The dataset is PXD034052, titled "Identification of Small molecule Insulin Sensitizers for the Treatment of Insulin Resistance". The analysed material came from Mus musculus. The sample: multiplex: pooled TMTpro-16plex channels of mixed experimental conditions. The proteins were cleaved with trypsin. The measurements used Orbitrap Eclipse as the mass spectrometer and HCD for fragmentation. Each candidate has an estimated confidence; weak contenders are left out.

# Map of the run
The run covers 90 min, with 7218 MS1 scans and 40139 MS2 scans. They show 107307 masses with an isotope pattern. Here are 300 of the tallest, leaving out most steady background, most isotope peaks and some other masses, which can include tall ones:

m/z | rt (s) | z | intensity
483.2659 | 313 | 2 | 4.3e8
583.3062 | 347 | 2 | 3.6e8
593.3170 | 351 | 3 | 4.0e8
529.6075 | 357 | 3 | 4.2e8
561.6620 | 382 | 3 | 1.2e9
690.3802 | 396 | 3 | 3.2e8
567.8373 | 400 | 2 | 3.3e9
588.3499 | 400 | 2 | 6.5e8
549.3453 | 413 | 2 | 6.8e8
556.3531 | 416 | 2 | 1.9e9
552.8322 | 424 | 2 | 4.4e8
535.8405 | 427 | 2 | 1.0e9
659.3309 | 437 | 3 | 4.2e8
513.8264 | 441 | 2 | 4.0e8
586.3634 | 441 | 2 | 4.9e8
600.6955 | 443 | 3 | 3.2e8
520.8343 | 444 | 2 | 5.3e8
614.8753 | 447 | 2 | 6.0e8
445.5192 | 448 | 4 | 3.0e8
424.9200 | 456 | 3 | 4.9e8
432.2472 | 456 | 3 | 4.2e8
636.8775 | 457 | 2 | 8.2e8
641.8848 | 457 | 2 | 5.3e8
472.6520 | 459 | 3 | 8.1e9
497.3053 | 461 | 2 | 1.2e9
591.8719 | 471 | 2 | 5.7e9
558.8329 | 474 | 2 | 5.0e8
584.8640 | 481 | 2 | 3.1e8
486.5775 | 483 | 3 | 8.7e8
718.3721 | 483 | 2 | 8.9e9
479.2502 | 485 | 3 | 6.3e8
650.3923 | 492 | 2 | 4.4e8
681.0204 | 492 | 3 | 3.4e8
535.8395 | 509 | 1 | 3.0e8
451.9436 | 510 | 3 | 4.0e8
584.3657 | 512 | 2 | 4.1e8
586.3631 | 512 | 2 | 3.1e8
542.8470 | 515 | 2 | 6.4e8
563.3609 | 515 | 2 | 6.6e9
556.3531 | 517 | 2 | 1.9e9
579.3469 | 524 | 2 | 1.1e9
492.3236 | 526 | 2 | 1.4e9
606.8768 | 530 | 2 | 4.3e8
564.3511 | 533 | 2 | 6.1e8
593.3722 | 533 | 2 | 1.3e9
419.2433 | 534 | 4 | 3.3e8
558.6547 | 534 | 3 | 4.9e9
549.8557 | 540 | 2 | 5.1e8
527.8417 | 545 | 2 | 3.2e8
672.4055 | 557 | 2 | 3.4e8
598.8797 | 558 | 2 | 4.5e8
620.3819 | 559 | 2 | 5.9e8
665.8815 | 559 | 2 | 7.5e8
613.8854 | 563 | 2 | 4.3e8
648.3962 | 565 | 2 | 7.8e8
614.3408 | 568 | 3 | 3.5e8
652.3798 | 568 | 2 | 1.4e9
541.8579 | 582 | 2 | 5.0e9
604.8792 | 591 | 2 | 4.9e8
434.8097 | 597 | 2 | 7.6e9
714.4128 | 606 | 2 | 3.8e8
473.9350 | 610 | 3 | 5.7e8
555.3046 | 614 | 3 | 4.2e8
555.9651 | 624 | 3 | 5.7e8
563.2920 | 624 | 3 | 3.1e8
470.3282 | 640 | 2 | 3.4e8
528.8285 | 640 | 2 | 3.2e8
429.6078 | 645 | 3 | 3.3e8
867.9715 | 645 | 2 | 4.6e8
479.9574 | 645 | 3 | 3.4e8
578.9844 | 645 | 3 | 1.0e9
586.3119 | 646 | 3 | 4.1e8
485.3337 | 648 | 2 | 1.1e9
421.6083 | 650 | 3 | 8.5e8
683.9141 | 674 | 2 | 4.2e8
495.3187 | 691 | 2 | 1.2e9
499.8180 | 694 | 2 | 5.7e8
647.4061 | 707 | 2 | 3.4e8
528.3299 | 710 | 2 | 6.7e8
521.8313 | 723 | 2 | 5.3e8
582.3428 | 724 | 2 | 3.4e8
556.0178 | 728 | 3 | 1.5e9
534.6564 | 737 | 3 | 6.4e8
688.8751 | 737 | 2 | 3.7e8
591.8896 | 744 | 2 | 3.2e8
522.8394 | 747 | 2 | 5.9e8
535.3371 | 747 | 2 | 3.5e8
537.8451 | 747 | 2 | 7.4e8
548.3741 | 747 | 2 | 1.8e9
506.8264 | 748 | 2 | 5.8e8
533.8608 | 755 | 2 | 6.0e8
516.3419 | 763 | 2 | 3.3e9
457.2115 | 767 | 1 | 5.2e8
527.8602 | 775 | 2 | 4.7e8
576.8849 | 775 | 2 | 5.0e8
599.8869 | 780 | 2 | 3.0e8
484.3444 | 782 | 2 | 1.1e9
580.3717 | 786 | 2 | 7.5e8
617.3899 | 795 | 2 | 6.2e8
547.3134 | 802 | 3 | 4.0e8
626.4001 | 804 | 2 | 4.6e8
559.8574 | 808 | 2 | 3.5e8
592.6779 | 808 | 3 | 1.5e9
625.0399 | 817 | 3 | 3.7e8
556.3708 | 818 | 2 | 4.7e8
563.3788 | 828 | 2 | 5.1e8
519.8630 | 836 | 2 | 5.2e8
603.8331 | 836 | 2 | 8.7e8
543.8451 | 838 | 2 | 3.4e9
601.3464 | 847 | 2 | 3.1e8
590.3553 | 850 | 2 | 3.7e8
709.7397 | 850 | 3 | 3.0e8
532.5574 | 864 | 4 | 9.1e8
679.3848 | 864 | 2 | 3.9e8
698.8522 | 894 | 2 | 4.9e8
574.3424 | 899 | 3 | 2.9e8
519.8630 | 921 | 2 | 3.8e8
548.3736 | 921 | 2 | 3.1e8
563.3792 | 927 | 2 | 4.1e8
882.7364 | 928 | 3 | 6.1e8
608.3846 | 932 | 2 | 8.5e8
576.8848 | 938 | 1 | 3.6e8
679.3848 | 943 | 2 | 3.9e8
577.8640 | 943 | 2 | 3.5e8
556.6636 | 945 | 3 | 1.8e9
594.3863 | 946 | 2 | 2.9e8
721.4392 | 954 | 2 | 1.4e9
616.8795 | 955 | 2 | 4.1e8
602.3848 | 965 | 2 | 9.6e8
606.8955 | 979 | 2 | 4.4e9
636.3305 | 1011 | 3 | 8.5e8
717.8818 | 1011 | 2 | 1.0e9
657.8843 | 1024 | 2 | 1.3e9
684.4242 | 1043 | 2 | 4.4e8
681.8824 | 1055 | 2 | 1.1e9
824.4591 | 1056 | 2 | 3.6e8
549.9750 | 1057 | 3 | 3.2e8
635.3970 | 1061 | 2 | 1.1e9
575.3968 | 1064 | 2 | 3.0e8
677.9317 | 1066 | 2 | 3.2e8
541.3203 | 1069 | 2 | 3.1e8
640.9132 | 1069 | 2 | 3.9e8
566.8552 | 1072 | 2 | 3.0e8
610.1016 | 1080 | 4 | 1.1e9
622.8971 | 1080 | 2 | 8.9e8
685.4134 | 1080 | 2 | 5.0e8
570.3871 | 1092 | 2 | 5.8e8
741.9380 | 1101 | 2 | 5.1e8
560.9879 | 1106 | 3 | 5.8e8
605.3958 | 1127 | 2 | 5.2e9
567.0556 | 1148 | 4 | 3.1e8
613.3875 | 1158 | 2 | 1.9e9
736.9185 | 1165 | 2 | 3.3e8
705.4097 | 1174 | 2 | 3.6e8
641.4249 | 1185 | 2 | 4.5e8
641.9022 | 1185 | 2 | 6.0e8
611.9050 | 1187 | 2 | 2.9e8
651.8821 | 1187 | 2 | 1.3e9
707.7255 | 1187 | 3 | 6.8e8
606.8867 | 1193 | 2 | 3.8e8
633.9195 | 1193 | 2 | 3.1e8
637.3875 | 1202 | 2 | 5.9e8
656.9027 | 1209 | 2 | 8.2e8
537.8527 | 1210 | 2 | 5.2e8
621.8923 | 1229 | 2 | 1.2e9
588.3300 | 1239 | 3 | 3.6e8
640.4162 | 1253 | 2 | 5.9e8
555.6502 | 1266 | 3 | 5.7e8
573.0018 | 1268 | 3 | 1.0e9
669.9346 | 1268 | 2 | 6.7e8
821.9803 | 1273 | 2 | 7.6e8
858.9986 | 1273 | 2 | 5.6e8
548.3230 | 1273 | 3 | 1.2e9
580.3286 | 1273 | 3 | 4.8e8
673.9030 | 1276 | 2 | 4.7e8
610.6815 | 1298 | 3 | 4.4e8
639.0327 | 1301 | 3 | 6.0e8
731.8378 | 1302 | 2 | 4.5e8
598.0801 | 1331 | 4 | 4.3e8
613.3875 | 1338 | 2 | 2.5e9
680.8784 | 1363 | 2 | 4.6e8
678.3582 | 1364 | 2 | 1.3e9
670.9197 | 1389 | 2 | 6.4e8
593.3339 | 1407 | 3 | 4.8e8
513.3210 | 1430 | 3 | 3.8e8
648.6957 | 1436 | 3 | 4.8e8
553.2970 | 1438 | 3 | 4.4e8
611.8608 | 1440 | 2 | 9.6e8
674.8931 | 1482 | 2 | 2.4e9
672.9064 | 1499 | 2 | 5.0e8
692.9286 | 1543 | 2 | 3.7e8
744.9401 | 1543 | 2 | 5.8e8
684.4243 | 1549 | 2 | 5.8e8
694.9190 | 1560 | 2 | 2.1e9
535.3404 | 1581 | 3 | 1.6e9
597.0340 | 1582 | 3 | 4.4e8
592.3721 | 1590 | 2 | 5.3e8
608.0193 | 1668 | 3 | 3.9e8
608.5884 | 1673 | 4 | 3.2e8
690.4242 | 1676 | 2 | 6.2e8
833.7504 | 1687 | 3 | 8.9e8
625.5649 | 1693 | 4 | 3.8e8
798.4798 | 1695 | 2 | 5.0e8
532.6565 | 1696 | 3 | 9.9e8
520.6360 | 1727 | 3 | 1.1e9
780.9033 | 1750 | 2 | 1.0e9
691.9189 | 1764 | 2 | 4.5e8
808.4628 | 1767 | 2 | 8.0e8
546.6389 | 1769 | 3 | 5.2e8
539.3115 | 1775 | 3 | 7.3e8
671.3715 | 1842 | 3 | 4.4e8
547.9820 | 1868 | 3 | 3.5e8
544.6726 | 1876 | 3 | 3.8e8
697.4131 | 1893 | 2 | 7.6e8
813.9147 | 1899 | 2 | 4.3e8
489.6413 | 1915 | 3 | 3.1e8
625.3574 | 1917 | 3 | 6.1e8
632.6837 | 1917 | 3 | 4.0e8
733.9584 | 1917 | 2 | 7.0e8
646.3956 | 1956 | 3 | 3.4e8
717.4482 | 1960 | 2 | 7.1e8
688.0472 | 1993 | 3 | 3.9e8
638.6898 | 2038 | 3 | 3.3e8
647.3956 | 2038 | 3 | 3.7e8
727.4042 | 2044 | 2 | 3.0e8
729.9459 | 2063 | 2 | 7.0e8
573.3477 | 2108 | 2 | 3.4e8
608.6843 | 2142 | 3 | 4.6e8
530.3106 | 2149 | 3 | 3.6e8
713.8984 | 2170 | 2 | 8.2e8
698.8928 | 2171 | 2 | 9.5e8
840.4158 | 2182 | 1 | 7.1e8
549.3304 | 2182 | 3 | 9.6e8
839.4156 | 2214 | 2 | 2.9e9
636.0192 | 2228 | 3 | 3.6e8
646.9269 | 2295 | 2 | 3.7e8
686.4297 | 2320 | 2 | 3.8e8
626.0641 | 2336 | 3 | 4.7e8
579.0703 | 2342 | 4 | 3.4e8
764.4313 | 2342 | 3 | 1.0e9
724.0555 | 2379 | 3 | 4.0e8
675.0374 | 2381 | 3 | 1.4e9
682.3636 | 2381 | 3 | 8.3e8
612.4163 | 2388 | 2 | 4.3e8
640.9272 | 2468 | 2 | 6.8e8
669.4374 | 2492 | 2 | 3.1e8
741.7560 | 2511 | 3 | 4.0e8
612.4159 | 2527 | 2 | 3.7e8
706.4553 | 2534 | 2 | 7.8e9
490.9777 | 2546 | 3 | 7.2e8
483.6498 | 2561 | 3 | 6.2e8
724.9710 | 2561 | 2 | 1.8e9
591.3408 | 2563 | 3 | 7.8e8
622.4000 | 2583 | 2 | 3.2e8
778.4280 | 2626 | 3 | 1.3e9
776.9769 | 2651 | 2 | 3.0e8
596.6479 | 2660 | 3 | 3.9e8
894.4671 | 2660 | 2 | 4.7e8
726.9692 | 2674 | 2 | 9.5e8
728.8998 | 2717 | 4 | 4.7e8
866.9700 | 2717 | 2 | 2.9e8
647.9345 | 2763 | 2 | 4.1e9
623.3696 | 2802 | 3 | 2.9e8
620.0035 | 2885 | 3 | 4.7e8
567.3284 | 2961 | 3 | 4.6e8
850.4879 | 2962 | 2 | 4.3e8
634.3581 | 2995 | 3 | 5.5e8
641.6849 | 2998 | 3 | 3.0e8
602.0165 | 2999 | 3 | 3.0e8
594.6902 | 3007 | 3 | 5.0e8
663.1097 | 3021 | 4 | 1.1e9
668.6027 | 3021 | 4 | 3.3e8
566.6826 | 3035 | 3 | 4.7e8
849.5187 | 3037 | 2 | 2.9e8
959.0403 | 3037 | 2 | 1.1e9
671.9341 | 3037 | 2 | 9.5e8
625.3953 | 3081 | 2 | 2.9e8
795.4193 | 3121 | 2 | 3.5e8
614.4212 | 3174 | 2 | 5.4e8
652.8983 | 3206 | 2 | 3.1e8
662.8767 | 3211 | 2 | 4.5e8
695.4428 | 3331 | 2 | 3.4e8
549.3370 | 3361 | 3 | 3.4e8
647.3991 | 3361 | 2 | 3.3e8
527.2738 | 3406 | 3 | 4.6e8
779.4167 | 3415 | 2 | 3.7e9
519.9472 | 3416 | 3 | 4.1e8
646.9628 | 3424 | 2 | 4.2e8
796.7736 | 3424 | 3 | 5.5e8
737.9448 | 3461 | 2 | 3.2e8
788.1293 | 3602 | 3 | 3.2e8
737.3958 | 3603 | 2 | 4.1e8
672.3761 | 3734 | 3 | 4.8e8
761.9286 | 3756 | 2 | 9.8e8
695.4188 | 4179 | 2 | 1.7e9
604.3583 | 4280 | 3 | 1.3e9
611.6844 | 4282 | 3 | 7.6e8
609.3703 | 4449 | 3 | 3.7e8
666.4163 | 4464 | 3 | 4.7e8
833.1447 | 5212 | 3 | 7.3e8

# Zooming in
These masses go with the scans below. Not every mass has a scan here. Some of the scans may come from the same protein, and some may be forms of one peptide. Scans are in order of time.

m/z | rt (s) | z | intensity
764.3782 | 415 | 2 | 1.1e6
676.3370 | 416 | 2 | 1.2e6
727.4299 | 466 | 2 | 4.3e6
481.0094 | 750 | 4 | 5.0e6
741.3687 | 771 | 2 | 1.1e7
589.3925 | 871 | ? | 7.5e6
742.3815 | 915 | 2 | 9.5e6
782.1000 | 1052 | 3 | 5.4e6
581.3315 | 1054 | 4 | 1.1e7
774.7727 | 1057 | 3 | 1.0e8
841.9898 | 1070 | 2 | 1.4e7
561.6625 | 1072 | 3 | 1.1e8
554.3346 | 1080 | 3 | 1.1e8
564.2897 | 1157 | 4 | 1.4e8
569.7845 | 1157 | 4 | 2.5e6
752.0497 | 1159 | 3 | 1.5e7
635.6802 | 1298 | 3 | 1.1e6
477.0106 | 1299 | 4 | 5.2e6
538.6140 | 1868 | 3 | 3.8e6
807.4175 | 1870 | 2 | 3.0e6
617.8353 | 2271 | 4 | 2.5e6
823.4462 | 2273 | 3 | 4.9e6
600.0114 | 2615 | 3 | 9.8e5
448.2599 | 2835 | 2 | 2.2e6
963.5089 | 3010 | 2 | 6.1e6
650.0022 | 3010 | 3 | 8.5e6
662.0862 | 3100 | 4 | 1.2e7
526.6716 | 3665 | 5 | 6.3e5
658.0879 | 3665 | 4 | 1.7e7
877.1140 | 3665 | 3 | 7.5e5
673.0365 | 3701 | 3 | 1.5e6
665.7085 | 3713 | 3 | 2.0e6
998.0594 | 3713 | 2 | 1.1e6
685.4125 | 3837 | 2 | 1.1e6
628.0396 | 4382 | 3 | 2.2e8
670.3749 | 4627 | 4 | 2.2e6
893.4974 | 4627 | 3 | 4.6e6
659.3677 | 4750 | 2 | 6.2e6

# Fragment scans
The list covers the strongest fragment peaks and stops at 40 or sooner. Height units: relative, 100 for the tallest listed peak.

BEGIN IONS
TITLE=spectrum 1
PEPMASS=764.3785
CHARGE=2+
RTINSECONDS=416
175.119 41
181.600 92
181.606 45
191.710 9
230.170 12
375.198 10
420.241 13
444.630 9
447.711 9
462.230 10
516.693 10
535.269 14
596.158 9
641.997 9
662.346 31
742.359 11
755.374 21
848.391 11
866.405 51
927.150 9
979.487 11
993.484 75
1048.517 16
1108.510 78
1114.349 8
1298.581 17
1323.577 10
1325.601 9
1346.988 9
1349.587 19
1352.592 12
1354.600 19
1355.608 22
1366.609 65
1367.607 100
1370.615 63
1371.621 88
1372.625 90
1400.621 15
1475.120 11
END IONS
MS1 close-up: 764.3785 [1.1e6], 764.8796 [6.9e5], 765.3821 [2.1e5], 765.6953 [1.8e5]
Candidates, best first:
1) (+304.21)-DDTTELSSAER	confident
Source protein: Kelch-like protein 20 (Klhl20, Q8VCK5)
Ion assignments: 1108.510 (y10) | 993.484 (y9) | 866.405 (b5) | 175.119 (y1) | 662.346 (y6) | 755.374 (prec-H2O 2+) | 1048.517 (b7-H2O) | 535.269 (b2) | 420.241 (b1) | 979.487 (b6) | 848.391 (b5-H2O) | 375.198 (y3) | 462.230 (y4)

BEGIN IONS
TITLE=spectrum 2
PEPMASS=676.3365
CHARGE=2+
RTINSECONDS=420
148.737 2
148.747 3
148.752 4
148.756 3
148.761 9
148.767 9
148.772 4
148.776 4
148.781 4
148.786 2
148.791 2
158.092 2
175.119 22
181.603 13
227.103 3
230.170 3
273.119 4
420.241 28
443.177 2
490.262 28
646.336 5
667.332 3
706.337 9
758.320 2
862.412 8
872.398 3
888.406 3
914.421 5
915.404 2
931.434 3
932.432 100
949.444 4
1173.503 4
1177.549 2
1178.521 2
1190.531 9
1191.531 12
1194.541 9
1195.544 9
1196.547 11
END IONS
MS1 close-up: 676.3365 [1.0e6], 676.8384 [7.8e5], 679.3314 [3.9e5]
Candidates, best first:
1) (+304.21)-DPETDSLDR	leaning
Source protein: Dual specificity phosphatase 3 (vaccinia virus phosphatase VH1-related) (Dusp3, H3BKD1), if the peptide is right
Ion assignments: 932.432 (y8) | 420.241 (b1) | 490.262 (y4) | 175.119 (y1) | 706.337 (y6) | 862.412 (b5) | 914.421 (y8-H2O) | 646.336 (b3) | 949.444 (b6) | 273.119 (y2-NH3) | 227.103 (internal PE) | 667.332 (prec-H2O 2+) | 931.434 (b6-H2O) | 915.404 (y8-NH3) | 1177.549 (b8) | 443.177 (internal PETD) | 158.092 (y1-NH3)

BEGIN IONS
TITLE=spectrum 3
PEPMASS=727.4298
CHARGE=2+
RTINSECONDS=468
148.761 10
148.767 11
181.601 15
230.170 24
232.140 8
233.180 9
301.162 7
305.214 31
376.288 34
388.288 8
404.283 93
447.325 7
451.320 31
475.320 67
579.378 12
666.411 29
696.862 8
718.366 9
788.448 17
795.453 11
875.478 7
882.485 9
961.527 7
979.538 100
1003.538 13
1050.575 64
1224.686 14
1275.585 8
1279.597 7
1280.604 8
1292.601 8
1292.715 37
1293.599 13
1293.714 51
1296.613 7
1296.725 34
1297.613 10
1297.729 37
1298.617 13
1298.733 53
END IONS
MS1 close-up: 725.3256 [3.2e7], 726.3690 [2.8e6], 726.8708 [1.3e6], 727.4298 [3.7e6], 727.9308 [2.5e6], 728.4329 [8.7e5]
Candidates, best first:
1) (+304.21)-VAPSESQK(+304.21)	confident
Source protein: Ectonucleotide pyrophosphatase/phosphodiesterase family member 3 (Enpp3, Q6DYE8)
Ion assignments: 979.538 (y6) | 404.283 (b1) | 475.320 (b2) | 1050.575 (y7) | 376.288 (a1) | 451.320 (y1) | 305.214 (cleaved tag) | 666.411 (y3) | 788.448 (b5) | 1003.538 (b7) | 579.378 (y2) | 795.453 (y4) | 882.485 (y5) | 961.527 (y6-H2O) | 447.325 (a2) | 875.478 (b6)

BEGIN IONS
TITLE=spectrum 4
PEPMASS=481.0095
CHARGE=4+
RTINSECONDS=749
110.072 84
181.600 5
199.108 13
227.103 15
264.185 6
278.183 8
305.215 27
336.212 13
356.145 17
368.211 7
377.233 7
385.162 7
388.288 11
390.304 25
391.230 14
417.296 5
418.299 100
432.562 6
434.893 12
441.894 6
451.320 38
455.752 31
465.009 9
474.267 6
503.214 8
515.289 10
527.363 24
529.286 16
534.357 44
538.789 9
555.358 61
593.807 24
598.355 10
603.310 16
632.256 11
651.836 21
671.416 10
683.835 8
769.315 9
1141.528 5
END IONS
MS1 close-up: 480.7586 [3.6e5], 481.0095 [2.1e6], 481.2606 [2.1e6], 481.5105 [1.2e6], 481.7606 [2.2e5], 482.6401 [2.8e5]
Candidates, best first:
1) (+304.21)-LHPEEFEHM(+15.99)K(+304.21)	confident
Source protein: Reticulocalbin-1 (Rcn1, Q05186)
Ion assignments: 418.299 (b1) | 110.072 (imm H) | 555.358 (b2) | 534.357 (y2-CH4SO) | 451.320 (y1) | 455.752 (b5 2+) | 305.215 (cleaved tag) | 390.304 (a1) | 593.807 (b7 2+) | 527.363 (a2) | 651.836 (y8-CH4SO 2+) | 356.145 (internal PEE) | 529.286 (b6 2+) | 227.103 (internal PE) | 391.230 (b4 2+) | 199.108 (internal PE-CO) | 336.212 (y3-CH4SO 2+) | 632.256 (internal PEEFE) | 598.355 (y2) | 671.416 (y3-CH4SO) | 769.315 (internal PEEFEH) | 465.009 (prec-CH4SO 4+) | 503.214 (internal PEEF) | 278.183 (b2 2+) | 683.835 (y8 2+) | 368.211 (y3 2+) | 441.894 (b8 3+)

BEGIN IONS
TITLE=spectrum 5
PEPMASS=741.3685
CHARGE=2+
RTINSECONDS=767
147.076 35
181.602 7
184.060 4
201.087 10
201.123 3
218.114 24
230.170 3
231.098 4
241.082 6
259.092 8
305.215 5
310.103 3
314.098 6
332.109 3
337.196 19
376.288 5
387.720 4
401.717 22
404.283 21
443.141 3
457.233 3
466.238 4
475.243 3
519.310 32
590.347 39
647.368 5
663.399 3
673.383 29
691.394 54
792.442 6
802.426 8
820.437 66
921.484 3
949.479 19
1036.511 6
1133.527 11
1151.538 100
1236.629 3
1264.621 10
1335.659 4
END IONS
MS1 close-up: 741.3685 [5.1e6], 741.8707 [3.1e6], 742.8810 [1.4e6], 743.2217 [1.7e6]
Candidates, best first:
1) (+304.21)-VDATEESDLAQ	confident
Source protein: Protein disulfide-isomerase (P4hb, P09103)
Ion assignments: 1151.538 (b8) | 820.437 (b5) | 691.394 (b4) | 590.347 (b3) | 147.076 (y1) | 519.310 (b2) | 673.383 (b4-H2O) | 218.114 (y2) | 404.283 (b1) | 949.479 (b6) | 1133.527 (b8-H2O) | 1264.621 (b9) | 201.087 (y2-NH3) | 259.092 (internal EE) | 802.426 (b5-H2O) | 792.442 (a5) | 241.082 (internal EE-H2O) | 1036.511 (b7) | 314.098 (internal ESD-H2O) | 376.288 (a1) | 305.215 (cleaved tag) | 231.098 (internal TE) | 1335.659 (b10) | 1236.629 (a9) | 921.484 (a6) | 332.109 (internal ESD) | 663.399 (a4)

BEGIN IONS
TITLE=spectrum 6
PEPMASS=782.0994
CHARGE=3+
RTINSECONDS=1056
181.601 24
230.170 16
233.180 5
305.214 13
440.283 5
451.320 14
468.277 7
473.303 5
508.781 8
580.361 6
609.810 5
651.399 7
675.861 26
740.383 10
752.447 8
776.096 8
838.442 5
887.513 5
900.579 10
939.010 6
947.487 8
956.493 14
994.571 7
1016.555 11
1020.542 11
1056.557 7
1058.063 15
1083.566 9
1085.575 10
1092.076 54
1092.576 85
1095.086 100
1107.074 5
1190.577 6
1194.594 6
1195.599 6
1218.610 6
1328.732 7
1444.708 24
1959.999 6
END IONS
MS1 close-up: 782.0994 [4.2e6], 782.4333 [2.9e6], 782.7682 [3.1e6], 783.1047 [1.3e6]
Candidates, best first:
1) (+304.21)-YK(+304.21)PESDELTAEK(+304.21) + a sodium ion in place of a proton (+21.982 Da) (site open)	fairly confident
Source protein: Protein disulfide-isomerase (P4hb, P09103)
Ion assignments: 1444.708 (y10) | 451.320 (y1) | 305.214 (cleaved tag) | 1016.555 (y6) | 740.383 (b7 2+) | 900.579 (b2) | 947.487 (b11 2+) | 776.096 (prec-H2O 3+) | 752.447 (y4) | 508.781 (y6 2+) | 468.277 (b1) | 1328.732 (b6) | 651.399 (y3) | 939.010 (y11 2+) | 580.361 (y2) | 1218.610 (y8) | 838.442 (b9-H2O 2+) | 609.810 (y8 2+) | 440.283 (a1)

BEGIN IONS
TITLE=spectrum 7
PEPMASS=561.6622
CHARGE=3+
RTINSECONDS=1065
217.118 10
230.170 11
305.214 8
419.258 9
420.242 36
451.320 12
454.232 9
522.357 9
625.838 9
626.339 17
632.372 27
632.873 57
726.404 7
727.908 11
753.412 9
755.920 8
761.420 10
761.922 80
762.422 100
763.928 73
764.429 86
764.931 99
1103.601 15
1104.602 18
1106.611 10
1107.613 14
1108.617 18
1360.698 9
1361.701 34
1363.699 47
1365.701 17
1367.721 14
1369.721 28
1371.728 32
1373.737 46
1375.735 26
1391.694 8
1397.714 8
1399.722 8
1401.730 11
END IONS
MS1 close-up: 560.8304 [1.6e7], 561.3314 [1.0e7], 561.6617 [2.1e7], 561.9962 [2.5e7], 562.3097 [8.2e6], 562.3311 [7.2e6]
Candidates, best first: not identified

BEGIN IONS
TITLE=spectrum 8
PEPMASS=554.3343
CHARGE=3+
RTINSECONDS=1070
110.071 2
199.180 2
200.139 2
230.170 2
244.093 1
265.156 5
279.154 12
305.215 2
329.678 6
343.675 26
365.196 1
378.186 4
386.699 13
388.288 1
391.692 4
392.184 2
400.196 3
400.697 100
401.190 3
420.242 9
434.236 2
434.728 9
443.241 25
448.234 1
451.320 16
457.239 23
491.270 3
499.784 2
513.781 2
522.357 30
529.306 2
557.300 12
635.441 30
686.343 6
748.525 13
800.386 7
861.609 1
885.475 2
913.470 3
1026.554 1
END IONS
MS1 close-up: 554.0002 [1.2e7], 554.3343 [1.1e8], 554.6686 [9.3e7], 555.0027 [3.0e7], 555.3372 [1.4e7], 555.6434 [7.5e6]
Candidates, best first:
1) (+304.21)-DHENIIIAK(+304.21)	confident
Source protein: Protein disulfide-isomerase (P4hb, P09103)
Ion assignments: 400.697 (b4 2+) | 522.357 (y2) | 635.441 (y3) | 343.675 (b3 2+) | 457.239 (b5 2+) | 451.320 (y1) | 748.525 (y4) | 279.154 (b2 2+) | 557.300 (b2) | 420.242 (b1) | 800.386 (b4) | 686.343 (b3) | 391.692 (b4-H2O 2+) | 913.470 (b5) | 513.781 (b6 2+) | 110.071 (imm H) | 392.184 (b4-NH3 2+) | 529.306 (a2) | 305.215 (cleaved tag) | 885.475 (a5) | 861.609 (y5) | 244.093 (internal EN) | 448.234 (b5-H2O 2+) | 1026.554 (b6)

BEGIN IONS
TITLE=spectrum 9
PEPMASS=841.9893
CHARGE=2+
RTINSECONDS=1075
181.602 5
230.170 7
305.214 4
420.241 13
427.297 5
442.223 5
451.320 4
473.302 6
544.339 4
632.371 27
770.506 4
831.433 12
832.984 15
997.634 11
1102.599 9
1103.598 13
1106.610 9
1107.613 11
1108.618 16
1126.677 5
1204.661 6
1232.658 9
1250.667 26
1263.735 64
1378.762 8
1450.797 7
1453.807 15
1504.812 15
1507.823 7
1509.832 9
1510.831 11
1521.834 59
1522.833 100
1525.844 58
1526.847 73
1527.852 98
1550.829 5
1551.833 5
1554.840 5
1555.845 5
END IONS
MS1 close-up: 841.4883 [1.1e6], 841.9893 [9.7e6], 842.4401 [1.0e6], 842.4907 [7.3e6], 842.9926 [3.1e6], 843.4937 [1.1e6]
Candidates, best first: none found

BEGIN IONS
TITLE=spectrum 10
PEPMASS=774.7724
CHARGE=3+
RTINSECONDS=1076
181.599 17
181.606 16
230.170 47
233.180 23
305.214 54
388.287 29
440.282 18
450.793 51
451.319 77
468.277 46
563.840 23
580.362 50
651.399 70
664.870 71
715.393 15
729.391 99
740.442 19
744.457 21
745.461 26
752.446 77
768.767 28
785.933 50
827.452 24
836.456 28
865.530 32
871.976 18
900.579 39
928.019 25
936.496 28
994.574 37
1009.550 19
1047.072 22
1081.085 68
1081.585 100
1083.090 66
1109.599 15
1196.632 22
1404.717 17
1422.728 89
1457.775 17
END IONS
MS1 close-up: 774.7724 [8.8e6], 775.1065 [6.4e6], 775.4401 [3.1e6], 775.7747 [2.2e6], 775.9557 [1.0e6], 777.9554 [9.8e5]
Relative to scan 6, this peptide measures about 21.98 Da lighter. Shared peaks include that scan's b1, b2, y1, y2, y3 and y4. Moved by the same mass, divided by the ion's charge: scan 6's b7 2+ to 729.391, b11 2+ to 936.496, y6 to 994.574, y8 to 1196.632, y10 to 1422.728.
Candidates, best first:
1) (+304.21)-YK(+304.21)PESDELTAEK(+304.21)	confident
Source protein: Protein disulfide-isomerase (P4hb, P09103)
Ion assignments: 729.391 (b7 2+) | 1422.728 (y10) | 752.446 (y4) | 451.319 (y1) | 664.870 (b6 2+) | 651.399 (y3) | 305.214 (cleaved tag) | 450.793 (b2 2+) | 785.933 (b8 2+) | 580.362 (y2) | 468.277 (b1) | 900.579 (b2) | 994.574 (y6) | 865.530 (y5) | 768.767 (prec-H2O 3+) | 836.456 (b9 2+) | 936.496 (b11 2+) | 928.019 (y11 2+) | 827.452 (b9-H2O 2+) | 563.840 (b4 2+) | 1196.632 (y8) | 871.976 (b10 2+) | 440.282 (a1) | 1457.775 (b7) | 1404.717 (y10-H2O) | 1109.599 (y7)

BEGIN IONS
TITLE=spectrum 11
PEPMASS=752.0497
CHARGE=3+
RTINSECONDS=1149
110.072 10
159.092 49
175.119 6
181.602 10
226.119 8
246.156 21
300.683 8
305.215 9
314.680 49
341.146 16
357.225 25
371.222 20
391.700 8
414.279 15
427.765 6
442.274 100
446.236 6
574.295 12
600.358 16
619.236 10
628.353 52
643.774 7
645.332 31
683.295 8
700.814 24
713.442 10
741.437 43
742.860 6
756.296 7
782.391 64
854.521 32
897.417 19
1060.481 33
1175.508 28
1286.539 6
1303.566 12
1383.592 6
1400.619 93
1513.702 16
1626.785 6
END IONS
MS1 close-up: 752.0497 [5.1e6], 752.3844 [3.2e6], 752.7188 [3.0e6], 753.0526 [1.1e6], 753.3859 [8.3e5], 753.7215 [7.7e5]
Candidates, best first:
1) (+304.21)-HWILPQDYDHAQAEAR	confident
Source protein: Reticulocalbin-1 (Rcn1, Q05186)
Ion assignments: 442.274 (b1) | 1400.619 (y12) | 782.391 (y7) | 628.353 (b2) | 314.680 (b2 2+) | 159.092 (imm W) | 741.437 (b3) | 1060.481 (y9) | 854.521 (b4) | 645.332 (y6) | 1175.508 (y10) | 700.814 (y12 2+) | 246.156 (y2) | 371.222 (b3 2+) | 897.417 (y8) | 1513.702 (y13) | 341.146 (internal PQD) | 600.358 (a2) | 414.279 (a1) | 574.295 (y5) | 1303.566 (y11) | 619.236 (internal PQDYD) | 713.442 (a3) | 110.072 (imm H) | 305.215 (cleaved tag) | 226.119 (internal PQ) | 391.700 (y7 2+) | 756.296 (internal PQDYDH) | 643.774 (y11-NH3 2+) | 175.119 (y1) | 1286.539 (y11-NH3) | 1383.592 (y12-NH3) | 446.236 (y4) | 1626.785 (y14) | 427.765 (b4 2+)

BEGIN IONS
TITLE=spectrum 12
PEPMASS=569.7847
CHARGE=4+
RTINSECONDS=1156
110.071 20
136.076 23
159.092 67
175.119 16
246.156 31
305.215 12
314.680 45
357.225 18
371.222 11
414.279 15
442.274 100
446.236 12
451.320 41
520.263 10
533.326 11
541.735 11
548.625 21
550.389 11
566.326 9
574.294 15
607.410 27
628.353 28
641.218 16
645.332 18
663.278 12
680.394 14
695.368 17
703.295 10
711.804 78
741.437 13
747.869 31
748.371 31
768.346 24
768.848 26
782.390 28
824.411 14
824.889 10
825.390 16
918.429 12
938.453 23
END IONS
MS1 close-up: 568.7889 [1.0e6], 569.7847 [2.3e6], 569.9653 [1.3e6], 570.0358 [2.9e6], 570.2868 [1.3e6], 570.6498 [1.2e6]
Relative to scan 11, the neutral mass is about 21.98 Da heavier. Recurring here: scan 11's b3, b3 2+, y1, y2, y4, y5, y6 and y7. Moved by the same mass, divided by the ion's charge: scan 11's y12 2+ to 711.804.
Candidates, best first:
1) (+304.21)-HWILPQDYDHAQAEAR and a sodium ion in place of a proton (+21.982 Da), position not fixed by the fragments	fairly confident
Source protein: Reticulocalbin-1 (Rcn1, Q05186)
Ion assignments: 442.274 (b1) | 711.804 (y12 2+) | 159.092 (imm W) | 314.680 (b2 2+) | 747.869 (b9 2+) | 748.371 (b9 2+ M+1) | 246.156 (y2) | 628.353 (b2) | 782.390 (y7) | 768.848 (y13 2+ M+1) | 768.346 (y13 2+) | 136.076 (imm Y) | 110.071 (imm H) | 645.332 (y6) | 175.119 (y1) | 825.390 (y14 2+ M+1) | 641.218 (internal PQD(+21.98)YD) | 574.294 (y5) | 414.279 (a1) | 741.437 (b3) | 446.236 (y4) | 663.278 (y11 2+) | 305.215 (cleaved tag) | 371.222 (b3 2+) | 703.295 (y12-NH3 2+) | 824.889 (y14 2+)

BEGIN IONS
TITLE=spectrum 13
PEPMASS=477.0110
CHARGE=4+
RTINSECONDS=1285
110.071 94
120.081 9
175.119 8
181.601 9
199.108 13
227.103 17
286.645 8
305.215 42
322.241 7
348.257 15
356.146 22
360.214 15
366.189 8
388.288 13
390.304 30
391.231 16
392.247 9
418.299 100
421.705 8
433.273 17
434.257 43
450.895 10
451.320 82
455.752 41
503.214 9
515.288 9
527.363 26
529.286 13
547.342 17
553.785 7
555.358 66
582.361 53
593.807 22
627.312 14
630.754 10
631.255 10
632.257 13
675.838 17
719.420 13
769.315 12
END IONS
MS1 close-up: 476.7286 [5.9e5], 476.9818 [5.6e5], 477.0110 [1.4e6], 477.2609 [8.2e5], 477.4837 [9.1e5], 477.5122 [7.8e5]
Relative to scan 4, the neutral mass is about 15.99 Da lighter. Shared peaks include that scan's b1, b2, b4 2+, b5 2+, b6 2+, b7 2+ and y1. Moved by the same mass, divided by the ion's charge: that scan's y2 to 582.361, y3 2+ to 360.214, y8 2+ to 675.838.
Candidates, best first:
1) (+304.21)-LHPEEFEHMK(+304.21)	confident
Source protein: Reticulocalbin-1 (Rcn1, Q05186)
Ion assignments: 418.299 (b1) | 110.071 (imm H) | 451.320 (y1) | 555.358 (b2) | 582.361 (y2) | 305.215 (cleaved tag) | 455.752 (b5 2+) | 390.304 (a1) | 527.363 (a2) | 593.807 (b7 2+) | 356.146 (internal PEE) | 675.838 (y8 2+) | 227.103 (internal PE) | 391.231 (b4 2+) | 360.214 (y3 2+) | 627.312 (y7 2+) | 199.108 (internal PE-CO) | 719.420 (y3) | 632.257 (internal PEEFE) | 529.286 (b6 2+) | 769.315 (internal PEEFEH) | 450.895 (y8 3+) | 503.214 (internal PEEF) | 120.081 (imm F) | 553.785 (y6-H2O 2+)

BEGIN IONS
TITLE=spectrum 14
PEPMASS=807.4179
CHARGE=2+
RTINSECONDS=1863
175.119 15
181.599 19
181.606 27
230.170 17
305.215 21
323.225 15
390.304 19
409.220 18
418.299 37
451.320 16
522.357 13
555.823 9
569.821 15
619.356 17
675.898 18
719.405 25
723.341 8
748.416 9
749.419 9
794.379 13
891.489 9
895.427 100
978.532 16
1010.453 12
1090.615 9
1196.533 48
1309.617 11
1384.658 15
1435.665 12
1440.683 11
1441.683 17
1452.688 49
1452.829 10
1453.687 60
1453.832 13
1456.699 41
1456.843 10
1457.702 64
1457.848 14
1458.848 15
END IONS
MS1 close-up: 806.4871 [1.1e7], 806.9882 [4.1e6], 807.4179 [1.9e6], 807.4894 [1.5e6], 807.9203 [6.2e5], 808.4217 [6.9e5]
Candidates, best first:
1) (+304.21)-IWDTAGQESFR	confident
Source protein: Ras-related protein Rab-2A (Rab2a, P53994) (or a close relative)
Ion assignments: 895.427 (y8) | 1196.533 (y10) | 418.299 (b1) | 719.405 (b3) | 305.215 (cleaved tag) | 390.304 (a1) | 409.220 (y3) | 175.119 (y1) | 794.379 (y7) | 1010.453 (y9) | 891.489 (b5) | 723.341 (y6)

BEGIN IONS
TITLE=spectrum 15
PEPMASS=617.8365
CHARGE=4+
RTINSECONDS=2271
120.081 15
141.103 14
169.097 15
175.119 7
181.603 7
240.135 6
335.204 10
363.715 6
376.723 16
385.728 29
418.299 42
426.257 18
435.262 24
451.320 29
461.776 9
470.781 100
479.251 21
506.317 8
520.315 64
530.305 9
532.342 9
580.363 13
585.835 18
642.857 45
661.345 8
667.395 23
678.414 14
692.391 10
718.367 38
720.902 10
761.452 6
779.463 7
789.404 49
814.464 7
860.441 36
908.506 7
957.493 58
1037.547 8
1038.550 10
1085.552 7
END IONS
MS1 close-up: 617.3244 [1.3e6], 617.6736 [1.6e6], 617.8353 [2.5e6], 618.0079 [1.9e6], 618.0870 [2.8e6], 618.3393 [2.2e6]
Candidates, best first:
1) (+304.21)-GGLHTVAVMNVGAPAAGMNAAVR	confident
Source protein: ATP-dependent 6-phosphofructokinase, muscle type (Pfkm, P47857)
Ion assignments: 470.781 (b7 2+) | 520.315 (b8 2+) | 957.493 (y10) | 789.404 (y8) | 642.857 (b10 2+) | 718.367 (y7) | 860.441 (y9) | 385.728 (b5 2+) | 435.262 (b6 2+) | 479.251 (y10 2+) | 585.835 (b9 2+) | 426.257 (b6-H2O 2+) | 376.723 (b5-H2O 2+) | 169.097 (internal AP) | 141.103 (internal AP-CO) | 335.204 (b4 2+) | 692.391 (b11 2+) | 720.902 (b12 2+) | 532.342 (b3) | 530.305 (y5) | 461.776 (b7-H2O 2+) | 661.345 (y6) | 1085.552 (y12) | 175.119 (y1) | 240.135 (internal APA)

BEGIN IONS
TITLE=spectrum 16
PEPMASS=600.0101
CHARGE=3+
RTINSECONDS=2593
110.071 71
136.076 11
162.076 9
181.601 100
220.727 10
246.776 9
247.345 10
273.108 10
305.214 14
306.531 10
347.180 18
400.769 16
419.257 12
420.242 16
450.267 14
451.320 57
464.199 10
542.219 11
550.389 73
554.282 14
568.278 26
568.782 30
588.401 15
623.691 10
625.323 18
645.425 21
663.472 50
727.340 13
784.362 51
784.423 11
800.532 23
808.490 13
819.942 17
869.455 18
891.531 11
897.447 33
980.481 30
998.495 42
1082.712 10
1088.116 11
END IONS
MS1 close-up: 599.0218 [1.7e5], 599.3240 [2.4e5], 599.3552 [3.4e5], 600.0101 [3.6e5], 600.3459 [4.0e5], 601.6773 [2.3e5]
Candidates, best first:
1) (+304.21)-DFC(+57.02)GLTHLVK(+304.21)	confident
Source protein: Leucine-rich repeat-containing protein 59 (Lrrc59, Q922Q8)
Ion assignments: 550.389 (y2) | 110.071 (imm H) | 451.320 (y1) | 784.362 (b4) | 663.472 (y3) | 998.495 (b6) | 897.447 (b5) | 568.782 (b7 2+ M+1) | 980.481 (b6-H2O) | 568.278 (b7 2+) | 800.532 (y4) | 869.455 (a5) | 420.242 (b1) | 400.769 (y4 2+) | 305.214 (cleaved tag) | 727.340 (b3)

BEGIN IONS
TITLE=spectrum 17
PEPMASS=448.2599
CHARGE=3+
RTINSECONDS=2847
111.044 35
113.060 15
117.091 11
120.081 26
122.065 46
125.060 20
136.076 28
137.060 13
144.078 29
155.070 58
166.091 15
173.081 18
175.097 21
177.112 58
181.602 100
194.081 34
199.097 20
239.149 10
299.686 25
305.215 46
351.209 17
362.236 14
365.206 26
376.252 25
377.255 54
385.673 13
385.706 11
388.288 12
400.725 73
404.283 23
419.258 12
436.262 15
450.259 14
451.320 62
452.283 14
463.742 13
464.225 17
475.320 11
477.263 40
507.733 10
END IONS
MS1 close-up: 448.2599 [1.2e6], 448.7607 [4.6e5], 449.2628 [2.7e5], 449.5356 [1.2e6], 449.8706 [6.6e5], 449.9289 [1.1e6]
Candidates, best first: no confident match

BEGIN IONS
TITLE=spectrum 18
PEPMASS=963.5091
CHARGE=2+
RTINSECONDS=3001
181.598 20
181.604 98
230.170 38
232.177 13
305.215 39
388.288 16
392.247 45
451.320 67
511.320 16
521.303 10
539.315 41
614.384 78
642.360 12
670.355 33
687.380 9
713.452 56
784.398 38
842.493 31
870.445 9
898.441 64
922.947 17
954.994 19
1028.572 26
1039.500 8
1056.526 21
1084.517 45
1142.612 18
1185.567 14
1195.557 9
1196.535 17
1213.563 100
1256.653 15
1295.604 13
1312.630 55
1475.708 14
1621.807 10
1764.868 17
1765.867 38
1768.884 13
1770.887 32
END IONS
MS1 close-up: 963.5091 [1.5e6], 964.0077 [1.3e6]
Candidates, best first:
1) (+304.21)-SFMNNWEVYK(+304.21)	confident
Source protein: ATP-dependent 6-phosphofructokinase, muscle type (Pfkm, P47857)
Ion assignments: 1213.563 (b7) | 614.384 (y2) | 451.320 (y1) | 898.441 (b5) | 713.452 (y3) | 1312.630 (b8) | 392.247 (b1) | 1084.517 (b6) | 539.315 (b2) | 305.215 (cleaved tag) | 784.398 (b4) | 670.355 (b3) | 842.493 (y4) | 1028.572 (y5) | 1056.526 (a6) | 954.994 (prec-NH3 2+) | 1142.612 (y6) | 1196.535 (b7-NH3) | 511.320 (a2) | 1256.653 (y7) | 1185.567 (a7) | 1295.604 (b8-NH3) | 642.360 (a3) | 521.303 (b2-H2O) | 870.445 (a5) | 1195.557 (b7-H2O)

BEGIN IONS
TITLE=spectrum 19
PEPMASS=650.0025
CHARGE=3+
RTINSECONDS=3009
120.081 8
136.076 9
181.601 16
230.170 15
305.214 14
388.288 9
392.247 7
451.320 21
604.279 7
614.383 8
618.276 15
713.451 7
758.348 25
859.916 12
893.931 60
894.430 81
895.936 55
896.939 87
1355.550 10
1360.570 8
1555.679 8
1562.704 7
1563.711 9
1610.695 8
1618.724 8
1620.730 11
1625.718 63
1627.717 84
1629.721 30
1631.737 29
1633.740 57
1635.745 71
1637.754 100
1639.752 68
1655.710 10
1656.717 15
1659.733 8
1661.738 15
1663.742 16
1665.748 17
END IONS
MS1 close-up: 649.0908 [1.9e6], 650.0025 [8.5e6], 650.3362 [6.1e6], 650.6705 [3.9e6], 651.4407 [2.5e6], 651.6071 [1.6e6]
Candidates, best first:
1) (+304.21)-SFMNNWEVYK(+304.21), carrying a sodium ion in place of a proton (+21.982 Da) at an undetermined site	tentative
Source protein: ATP-dependent 6-phosphofructokinase, muscle type (Pfkm, P47857), if the peptide is right
Ion assignments: 451.320 (y1) | 305.214 (cleaved tag) | 136.076 (imm Y) | 120.081 (imm F) | 614.383 (y2) | 392.247 (b1) | 713.451 (y3)

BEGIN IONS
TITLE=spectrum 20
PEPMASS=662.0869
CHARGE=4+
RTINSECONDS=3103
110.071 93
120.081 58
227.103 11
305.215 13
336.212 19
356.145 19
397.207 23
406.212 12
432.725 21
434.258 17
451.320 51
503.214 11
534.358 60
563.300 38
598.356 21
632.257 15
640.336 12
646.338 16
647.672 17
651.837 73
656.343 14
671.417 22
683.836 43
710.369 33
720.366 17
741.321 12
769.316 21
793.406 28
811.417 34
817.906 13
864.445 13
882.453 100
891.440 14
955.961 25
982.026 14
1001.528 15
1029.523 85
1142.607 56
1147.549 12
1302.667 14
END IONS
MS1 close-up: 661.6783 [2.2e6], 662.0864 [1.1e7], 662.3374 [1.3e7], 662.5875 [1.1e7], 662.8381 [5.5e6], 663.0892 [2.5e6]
Compared with scan 4, the neutral mass is about 724.31 Da heavier. Recurring here: scan 4's y1, y2 and y8 2+. Moved by the same mass, divided by the ion's charge: scan 4's b1 to 1142.607 (b7 here), b2 2+ to 640.336 (b8 2+ here), b5 2+ to 817.906 (b11 2+ here), b6 2+ to 891.440 (b12 2+ here), b7 2+ to 955.961 (b13 2+ here).
Candidates, best first:
1) (+304.21)-EEFTAFLHPEEFEHM(+15.99)K(+304.21)	confident
Source protein: Reticulocalbin-1 (Rcn1, Q05186)
Ion assignments: 882.453 (b5) | 110.071 (imm H) | 1029.523 (b6) | 651.837 (y8-CH4SO 2+) | 534.358 (y2-CH4SO) | 120.081 (imm F) | 1142.607 (b7) | 451.320 (y1) | 683.836 (y8 2+) | 563.300 (b2) | 811.417 (b4) | 710.369 (b3) | 793.406 (b4-H2O) | 955.961 (b13 2+) | 671.417 (y3-CH4SO) | 598.356 (y2) | 769.316 (internal PEEFEH) | 356.145 (internal PEE) | 434.258 (b1) | 632.257 (internal PEEFE) | 1001.528 (a6) | 1302.667 (y8-CH4SO) | 891.440 (b12 2+) | 305.215 (cleaved tag) | 817.906 (b11 2+) | 640.336 (b8 2+) | 503.214 (internal PEEF) | 227.103 (internal PE)

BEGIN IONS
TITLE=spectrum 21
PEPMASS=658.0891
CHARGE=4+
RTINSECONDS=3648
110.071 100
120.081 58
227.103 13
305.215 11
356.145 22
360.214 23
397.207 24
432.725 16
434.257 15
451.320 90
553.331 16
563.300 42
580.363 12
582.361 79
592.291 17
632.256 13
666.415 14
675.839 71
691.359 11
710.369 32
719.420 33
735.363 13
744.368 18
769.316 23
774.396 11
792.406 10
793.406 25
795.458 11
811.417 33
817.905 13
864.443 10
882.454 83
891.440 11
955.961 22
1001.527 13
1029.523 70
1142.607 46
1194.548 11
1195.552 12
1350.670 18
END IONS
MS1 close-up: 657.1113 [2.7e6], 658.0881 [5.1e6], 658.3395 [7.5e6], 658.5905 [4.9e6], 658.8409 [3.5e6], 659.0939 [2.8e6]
Relative to scan 20, this peptide measures about 15.99 Da lighter. Recurring here: that scan's b4, b5, b6, b7, b11 2+, b12 2+, b13 2+ and y1. Moved by the same mass, divided by the ion's charge: scan 20's y2 to 582.361, y8 2+ to 675.839.
Candidates, best first:
1) (+304.21)-EEFTAFLHPEEFEHMK(+304.21)	confident
Source protein: Reticulocalbin-1 (Rcn1, Q05186)
Ion assignments: 110.071 (imm H) | 451.320 (y1) | 882.454 (b5) | 582.361 (y2) | 675.839 (y8 2+) | 1029.523 (b6) | 120.081 (imm F) | 1142.607 (b7) | 563.300 (b2) | 811.417 (b4) | 719.420 (y3) | 710.369 (b3) | 793.406 (b4-H2O) | 360.214 (y3 2+) | 769.316 (internal PEEFEH) | 356.145 (internal PEE) | 955.961 (b13 2+) | 1350.670 (y8) | 744.368 (y9 2+) | 434.257 (b1) | 817.905 (b11 2+) | 735.363 (y9-H2O 2+) | 1001.527 (a6) | 227.103 (internal PE) | 632.256 (internal PEEFE) | 305.215 (cleaved tag) | 891.440 (b12 2+) | 864.443 (b5-H2O)

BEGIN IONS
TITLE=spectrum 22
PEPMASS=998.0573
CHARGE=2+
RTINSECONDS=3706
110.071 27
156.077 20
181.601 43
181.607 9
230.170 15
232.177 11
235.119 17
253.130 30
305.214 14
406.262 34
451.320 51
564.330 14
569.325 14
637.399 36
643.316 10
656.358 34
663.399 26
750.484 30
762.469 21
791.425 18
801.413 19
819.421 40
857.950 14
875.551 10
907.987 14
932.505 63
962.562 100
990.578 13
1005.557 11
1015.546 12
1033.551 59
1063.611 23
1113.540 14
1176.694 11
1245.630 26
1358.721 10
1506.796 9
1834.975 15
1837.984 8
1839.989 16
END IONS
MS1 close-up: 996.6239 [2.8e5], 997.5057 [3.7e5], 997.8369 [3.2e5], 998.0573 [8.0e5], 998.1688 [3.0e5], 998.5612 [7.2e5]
Candidates, best first:
1) (+304.21)-TYSYLTPDLWK(+304.21)	confident
Source protein: Small ribosomal subunit protein uS5 (Rps2, P25444)
Ion assignments: 962.562 (y5) | 932.505 (b5) | 1033.551 (b6) | 451.320 (y1) | 819.421 (b4) | 637.399 (y2) | 656.358 (b3) | 406.262 (b1) | 750.484 (y3) | 1245.630 (b8) | 1063.611 (y6) | 801.413 (b4-H2O) | 791.425 (a4) | 305.214 (cleaved tag) | 569.325 (b2) | 1015.546 (b6-H2O) | 1176.694 (y7) | 1005.557 (a6) | 1358.721 (b9)

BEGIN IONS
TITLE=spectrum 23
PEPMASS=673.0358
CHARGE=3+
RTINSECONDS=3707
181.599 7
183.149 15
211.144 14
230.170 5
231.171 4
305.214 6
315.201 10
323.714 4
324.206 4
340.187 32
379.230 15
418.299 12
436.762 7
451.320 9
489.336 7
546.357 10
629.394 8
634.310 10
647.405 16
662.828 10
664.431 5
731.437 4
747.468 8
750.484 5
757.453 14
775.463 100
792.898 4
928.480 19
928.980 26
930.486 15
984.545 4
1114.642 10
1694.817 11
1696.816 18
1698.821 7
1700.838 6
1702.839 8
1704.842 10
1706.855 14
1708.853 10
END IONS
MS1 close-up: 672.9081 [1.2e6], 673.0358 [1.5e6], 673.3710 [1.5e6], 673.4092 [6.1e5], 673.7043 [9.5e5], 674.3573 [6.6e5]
Candidates, best first:
1) (+304.21)-TYSYLTPDLWK(+304.21) and a sodium ion in place of a proton (+21.982 Da), position not fixed by the fragments	tentative
Source protein: Small ribosomal subunit protein uS5 (Rps2, P25444), if the peptide is right
Ion assignments: 451.320 (y1) | 305.214 (cleaved tag) | 750.484 (y3) | 984.545 (y5)

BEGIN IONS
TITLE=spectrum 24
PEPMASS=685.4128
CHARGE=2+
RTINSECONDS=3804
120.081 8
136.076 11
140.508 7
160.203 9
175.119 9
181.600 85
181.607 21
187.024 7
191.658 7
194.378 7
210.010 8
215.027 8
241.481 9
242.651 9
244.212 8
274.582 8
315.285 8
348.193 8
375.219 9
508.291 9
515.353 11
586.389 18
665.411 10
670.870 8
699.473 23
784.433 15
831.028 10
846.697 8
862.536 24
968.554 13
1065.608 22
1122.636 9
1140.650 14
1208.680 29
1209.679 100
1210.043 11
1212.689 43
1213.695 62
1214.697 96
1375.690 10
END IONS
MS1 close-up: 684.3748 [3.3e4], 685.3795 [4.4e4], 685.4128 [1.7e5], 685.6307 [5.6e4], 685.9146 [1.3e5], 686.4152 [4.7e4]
Candidates, best first:
1) (+304.21)-PLALYVFSR	confident
Source protein: Aldehyde dehydrogenase family 3 member A2 (Aldh3a2, P47740)
Ion assignments: 862.536 (b5) | 699.473 (b4) | 586.389 (b3) | 784.433 (y6) | 968.554 (y8) | 136.076 (imm Y) | 515.353 (b2) | 175.119 (y1) | 508.291 (y4) | 120.081 (imm F)

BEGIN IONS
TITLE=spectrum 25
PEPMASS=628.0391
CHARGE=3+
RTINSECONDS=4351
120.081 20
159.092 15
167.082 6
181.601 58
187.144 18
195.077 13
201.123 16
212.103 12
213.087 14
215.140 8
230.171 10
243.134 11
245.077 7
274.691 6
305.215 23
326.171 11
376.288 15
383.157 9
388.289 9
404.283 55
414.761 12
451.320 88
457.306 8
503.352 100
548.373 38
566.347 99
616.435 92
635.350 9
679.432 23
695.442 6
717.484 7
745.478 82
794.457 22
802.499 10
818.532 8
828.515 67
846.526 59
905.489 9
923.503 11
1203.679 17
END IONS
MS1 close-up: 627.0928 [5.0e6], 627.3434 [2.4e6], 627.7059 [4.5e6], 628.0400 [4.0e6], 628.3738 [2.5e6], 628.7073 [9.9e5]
Candidates, best first:
1) (+304.21)-VVLETLEDIDK(+304.21)	confident
Source protein: Reticulocalbin-1 (Rcn1, Q05186)
Ion assignments: 503.352 (b2) | 566.347 (y2) | 616.435 (b3) | 451.320 (y1) | 745.478 (b4) | 828.515 (b5-H2O) | 846.526 (b5) | 404.283 (b1) | 305.215 (cleaved tag) | 679.432 (y3) | 794.457 (y4) | 187.144 (internal TL-CO) | 1203.679 (b8) | 376.288 (a1) | 923.503 (y5) | 243.134 (internal LE) | 905.489 (y5-H2O) | 818.532 (a5) | 215.140 (internal TL) | 245.077 (internal ED) | 717.484 (a4)

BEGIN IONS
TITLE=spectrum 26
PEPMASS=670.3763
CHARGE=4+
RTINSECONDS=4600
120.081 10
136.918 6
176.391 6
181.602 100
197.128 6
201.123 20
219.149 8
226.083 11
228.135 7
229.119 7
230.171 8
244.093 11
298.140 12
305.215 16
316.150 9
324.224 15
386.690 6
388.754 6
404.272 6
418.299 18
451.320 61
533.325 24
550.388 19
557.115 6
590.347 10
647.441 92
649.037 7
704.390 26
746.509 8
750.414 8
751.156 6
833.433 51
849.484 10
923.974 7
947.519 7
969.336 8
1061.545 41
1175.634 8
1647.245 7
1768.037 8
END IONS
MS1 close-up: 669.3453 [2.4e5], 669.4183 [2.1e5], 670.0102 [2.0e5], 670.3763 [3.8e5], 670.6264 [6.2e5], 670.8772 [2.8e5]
Candidates, best first:
1) (+304.21)-LDGNELDLSLSDLNEVPVK(+304.21)	confident
Source protein: Leucine-rich repeat-containing protein 59 (Lrrc59, Q922Q8)
Ion assignments: 647.441 (y3) | 451.320 (y1) | 833.433 (b5) | 1061.545 (b7) | 704.390 (b4) | 533.325 (b2) | 201.123 (internal LS) | 550.388 (y2) | 418.299 (b1) | 305.215 (cleaved tag) | 324.224 (y3 2+) | 298.140 (internal DLS-H2O) | 226.083 (internal NE-H2O) | 244.093 (internal NE) | 590.347 (b3) | 316.150 (internal DLS) | 746.509 (y4) | 228.135 (internal LN) | 229.119 (internal LD) | 197.128 (internal VP)

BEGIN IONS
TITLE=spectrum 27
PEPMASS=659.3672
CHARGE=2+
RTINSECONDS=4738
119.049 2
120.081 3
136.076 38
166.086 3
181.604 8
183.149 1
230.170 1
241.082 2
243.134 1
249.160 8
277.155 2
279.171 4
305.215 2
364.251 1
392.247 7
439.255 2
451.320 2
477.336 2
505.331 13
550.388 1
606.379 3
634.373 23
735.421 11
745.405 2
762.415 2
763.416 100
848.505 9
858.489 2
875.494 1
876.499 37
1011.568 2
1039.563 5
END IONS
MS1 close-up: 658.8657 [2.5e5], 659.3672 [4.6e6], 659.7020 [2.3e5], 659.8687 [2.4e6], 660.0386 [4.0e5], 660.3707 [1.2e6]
Candidates, best first:
1) (+304.21)-SLEEIYLF	confident
Source protein: Small ribosomal subunit protein uS5 (Rps2, P25444)
Ion assignments: 763.416 (b4) | 136.076 (imm Y) | 876.499 (b5) | 634.373 (b3) | 505.331 (b2) | 735.421 (a4) | 848.505 (a5) | 249.160 (internal IY-CO) | 392.247 (b1) | 1039.563 (b6) | 279.171 (y2) | 166.086 (y1) | 120.081 (imm F) | 606.379 (a3) | 1011.568 (a6) | 745.405 (b4-H2O) | 477.336 (a2) | 305.215 (cleaved tag) | 277.155 (internal IY) | 858.489 (b5-H2O) | 364.251 (a1) | 243.134 (internal LE)

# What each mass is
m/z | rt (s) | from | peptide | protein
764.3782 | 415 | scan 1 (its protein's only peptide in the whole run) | (+304.21)-DDTTELSSAER | Klhl20 (rests on one peptide)
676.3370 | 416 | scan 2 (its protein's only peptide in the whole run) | (+304.21)-DPETDSLDR (uncertain) | Dusp3, if the peptide is right (rests on one peptide)
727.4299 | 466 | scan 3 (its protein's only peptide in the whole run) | (+304.21)-VAPSESQK(+304.21) | Enpp3 (rests on one peptide)
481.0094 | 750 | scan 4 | (+304.21)-LHPEEFEHM(+15.99)K(+304.21) | Rcn1
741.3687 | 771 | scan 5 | (+304.21)-VDATEESDLAQ | P4hb
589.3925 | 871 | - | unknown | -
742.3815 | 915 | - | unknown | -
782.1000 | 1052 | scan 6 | (+304.21)-YK(+304.21)PESDELTAEK(+304.21) and a sodium ion in place of a proton (+21.982 Da), position not fixed by the fragments | P4hb
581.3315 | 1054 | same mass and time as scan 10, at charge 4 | (+304.21)-YK(+304.21)PESDELTAEK(+304.21) | P4hb
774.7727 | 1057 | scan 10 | (+304.21)-YK(+304.21)PESDELTAEK(+304.21) | P4hb
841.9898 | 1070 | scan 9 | unknown | -
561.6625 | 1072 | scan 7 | unknown | -
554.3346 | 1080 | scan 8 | (+304.21)-DHENIIIAK(+304.21) | P4hb
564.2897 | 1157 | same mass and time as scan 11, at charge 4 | (+304.21)-HWILPQDYDHAQAEAR | Rcn1
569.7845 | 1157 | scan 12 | (+304.21)-HWILPQDYDHAQAEAR with a sodium ion in place of a proton (+21.982 Da); the site is not settled | Rcn1
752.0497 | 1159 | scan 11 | (+304.21)-HWILPQDYDHAQAEAR | Rcn1
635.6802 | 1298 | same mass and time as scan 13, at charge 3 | (+304.21)-LHPEEFEHMK(+304.21) | Rcn1
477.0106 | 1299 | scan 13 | (+304.21)-LHPEEFEHMK(+304.21) | Rcn1
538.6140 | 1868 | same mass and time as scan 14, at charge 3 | (+304.21)-IWDTAGQESFR | Rab2a (or a close relative)
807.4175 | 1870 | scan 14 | (+304.21)-IWDTAGQESFR | Rab2a (or a close relative)
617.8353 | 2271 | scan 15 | (+304.21)-GGLHTVAVMNVGAPAAGMNAAVR | Pfkm
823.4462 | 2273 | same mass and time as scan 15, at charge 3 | (+304.21)-GGLHTVAVMNVGAPAAGMNAAVR | Pfkm
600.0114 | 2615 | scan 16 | (+304.21)-DFC(+57.02)GLTHLVK(+304.21) | Lrrc59
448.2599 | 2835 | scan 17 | unknown | -
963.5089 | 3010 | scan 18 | (+304.21)-SFMNNWEVYK(+304.21) | Pfkm
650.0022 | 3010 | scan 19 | (+304.21)-SFMNNWEVYK(+304.21) with a sodium ion in place of a proton (+21.982 Da); the site is not settled (only a guess) | Pfkm, if the peptide is right
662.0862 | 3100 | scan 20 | (+304.21)-EEFTAFLHPEEFEHM(+15.99)K(+304.21) | Rcn1
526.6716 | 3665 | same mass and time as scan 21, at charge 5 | (+304.21)-EEFTAFLHPEEFEHMK(+304.21) | Rcn1
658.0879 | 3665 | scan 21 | (+304.21)-EEFTAFLHPEEFEHMK(+304.21) | Rcn1
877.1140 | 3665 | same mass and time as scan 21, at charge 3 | (+304.21)-EEFTAFLHPEEFEHMK(+304.21) | Rcn1
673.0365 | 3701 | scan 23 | (+304.21)-TYSYLTPDLWK(+304.21) plus a sodium ion in place of a proton (+21.982 Da), site not determined (only a guess) | Rps2, if the peptide is right
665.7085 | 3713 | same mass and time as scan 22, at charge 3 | (+304.21)-TYSYLTPDLWK(+304.21) | Rps2
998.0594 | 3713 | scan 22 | (+304.21)-TYSYLTPDLWK(+304.21) | Rps2
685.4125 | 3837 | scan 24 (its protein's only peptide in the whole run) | (+304.21)-PLALYVFSR | Aldh3a2 (rests on one peptide)
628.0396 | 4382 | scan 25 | (+304.21)-VVLETLEDIDK(+304.21) | Rcn1
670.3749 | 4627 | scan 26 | (+304.21)-LDGNELDLSLSDLNEVPVK(+304.21) | Lrrc59
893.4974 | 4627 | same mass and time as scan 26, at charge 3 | (+304.21)-LDGNELDLSLSDLNEVPVK(+304.21) | Lrrc59
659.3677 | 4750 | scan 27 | (+304.21)-SLEEIYLF | Rps2

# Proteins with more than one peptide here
- Scans 4, 11, 12, 13, 20, 21 and 25: 4 peptides of Reticulocalbin-1 (Rcn1, Q05186). These scans cover residues 183-198, 201-211 and 265-280 of its 325 residues.
- Scans 5, 6, 8 and 10: 3 peptides of Protein disulfide-isomerase (P4hb, P09103). These scans cover residues 84-94, 329-340 and 418-426 of its 509 residues.
- Scans 15 and 18: 2 peptides of ATP-dependent 6-phosphofructokinase, muscle type (Pfkm, P47857). These scans cover residues 377-386 and 398-420 of its 780 residues. Scan 19 may belong here too.
- Scans 16 and 26: 2 peptides of Leucine-rich repeat-containing protein 59 (Lrrc59, Q922Q8). These scans cover residues 15-33 and 57-66 of its 307 residues.
- Scans 22 and 27: 2 peptides of Small ribosomal subunit protein uS5 (Rps2, P25444). These scans cover residues 77-84 and 247-257 of its 293 residues. Scan 23 may belong here too.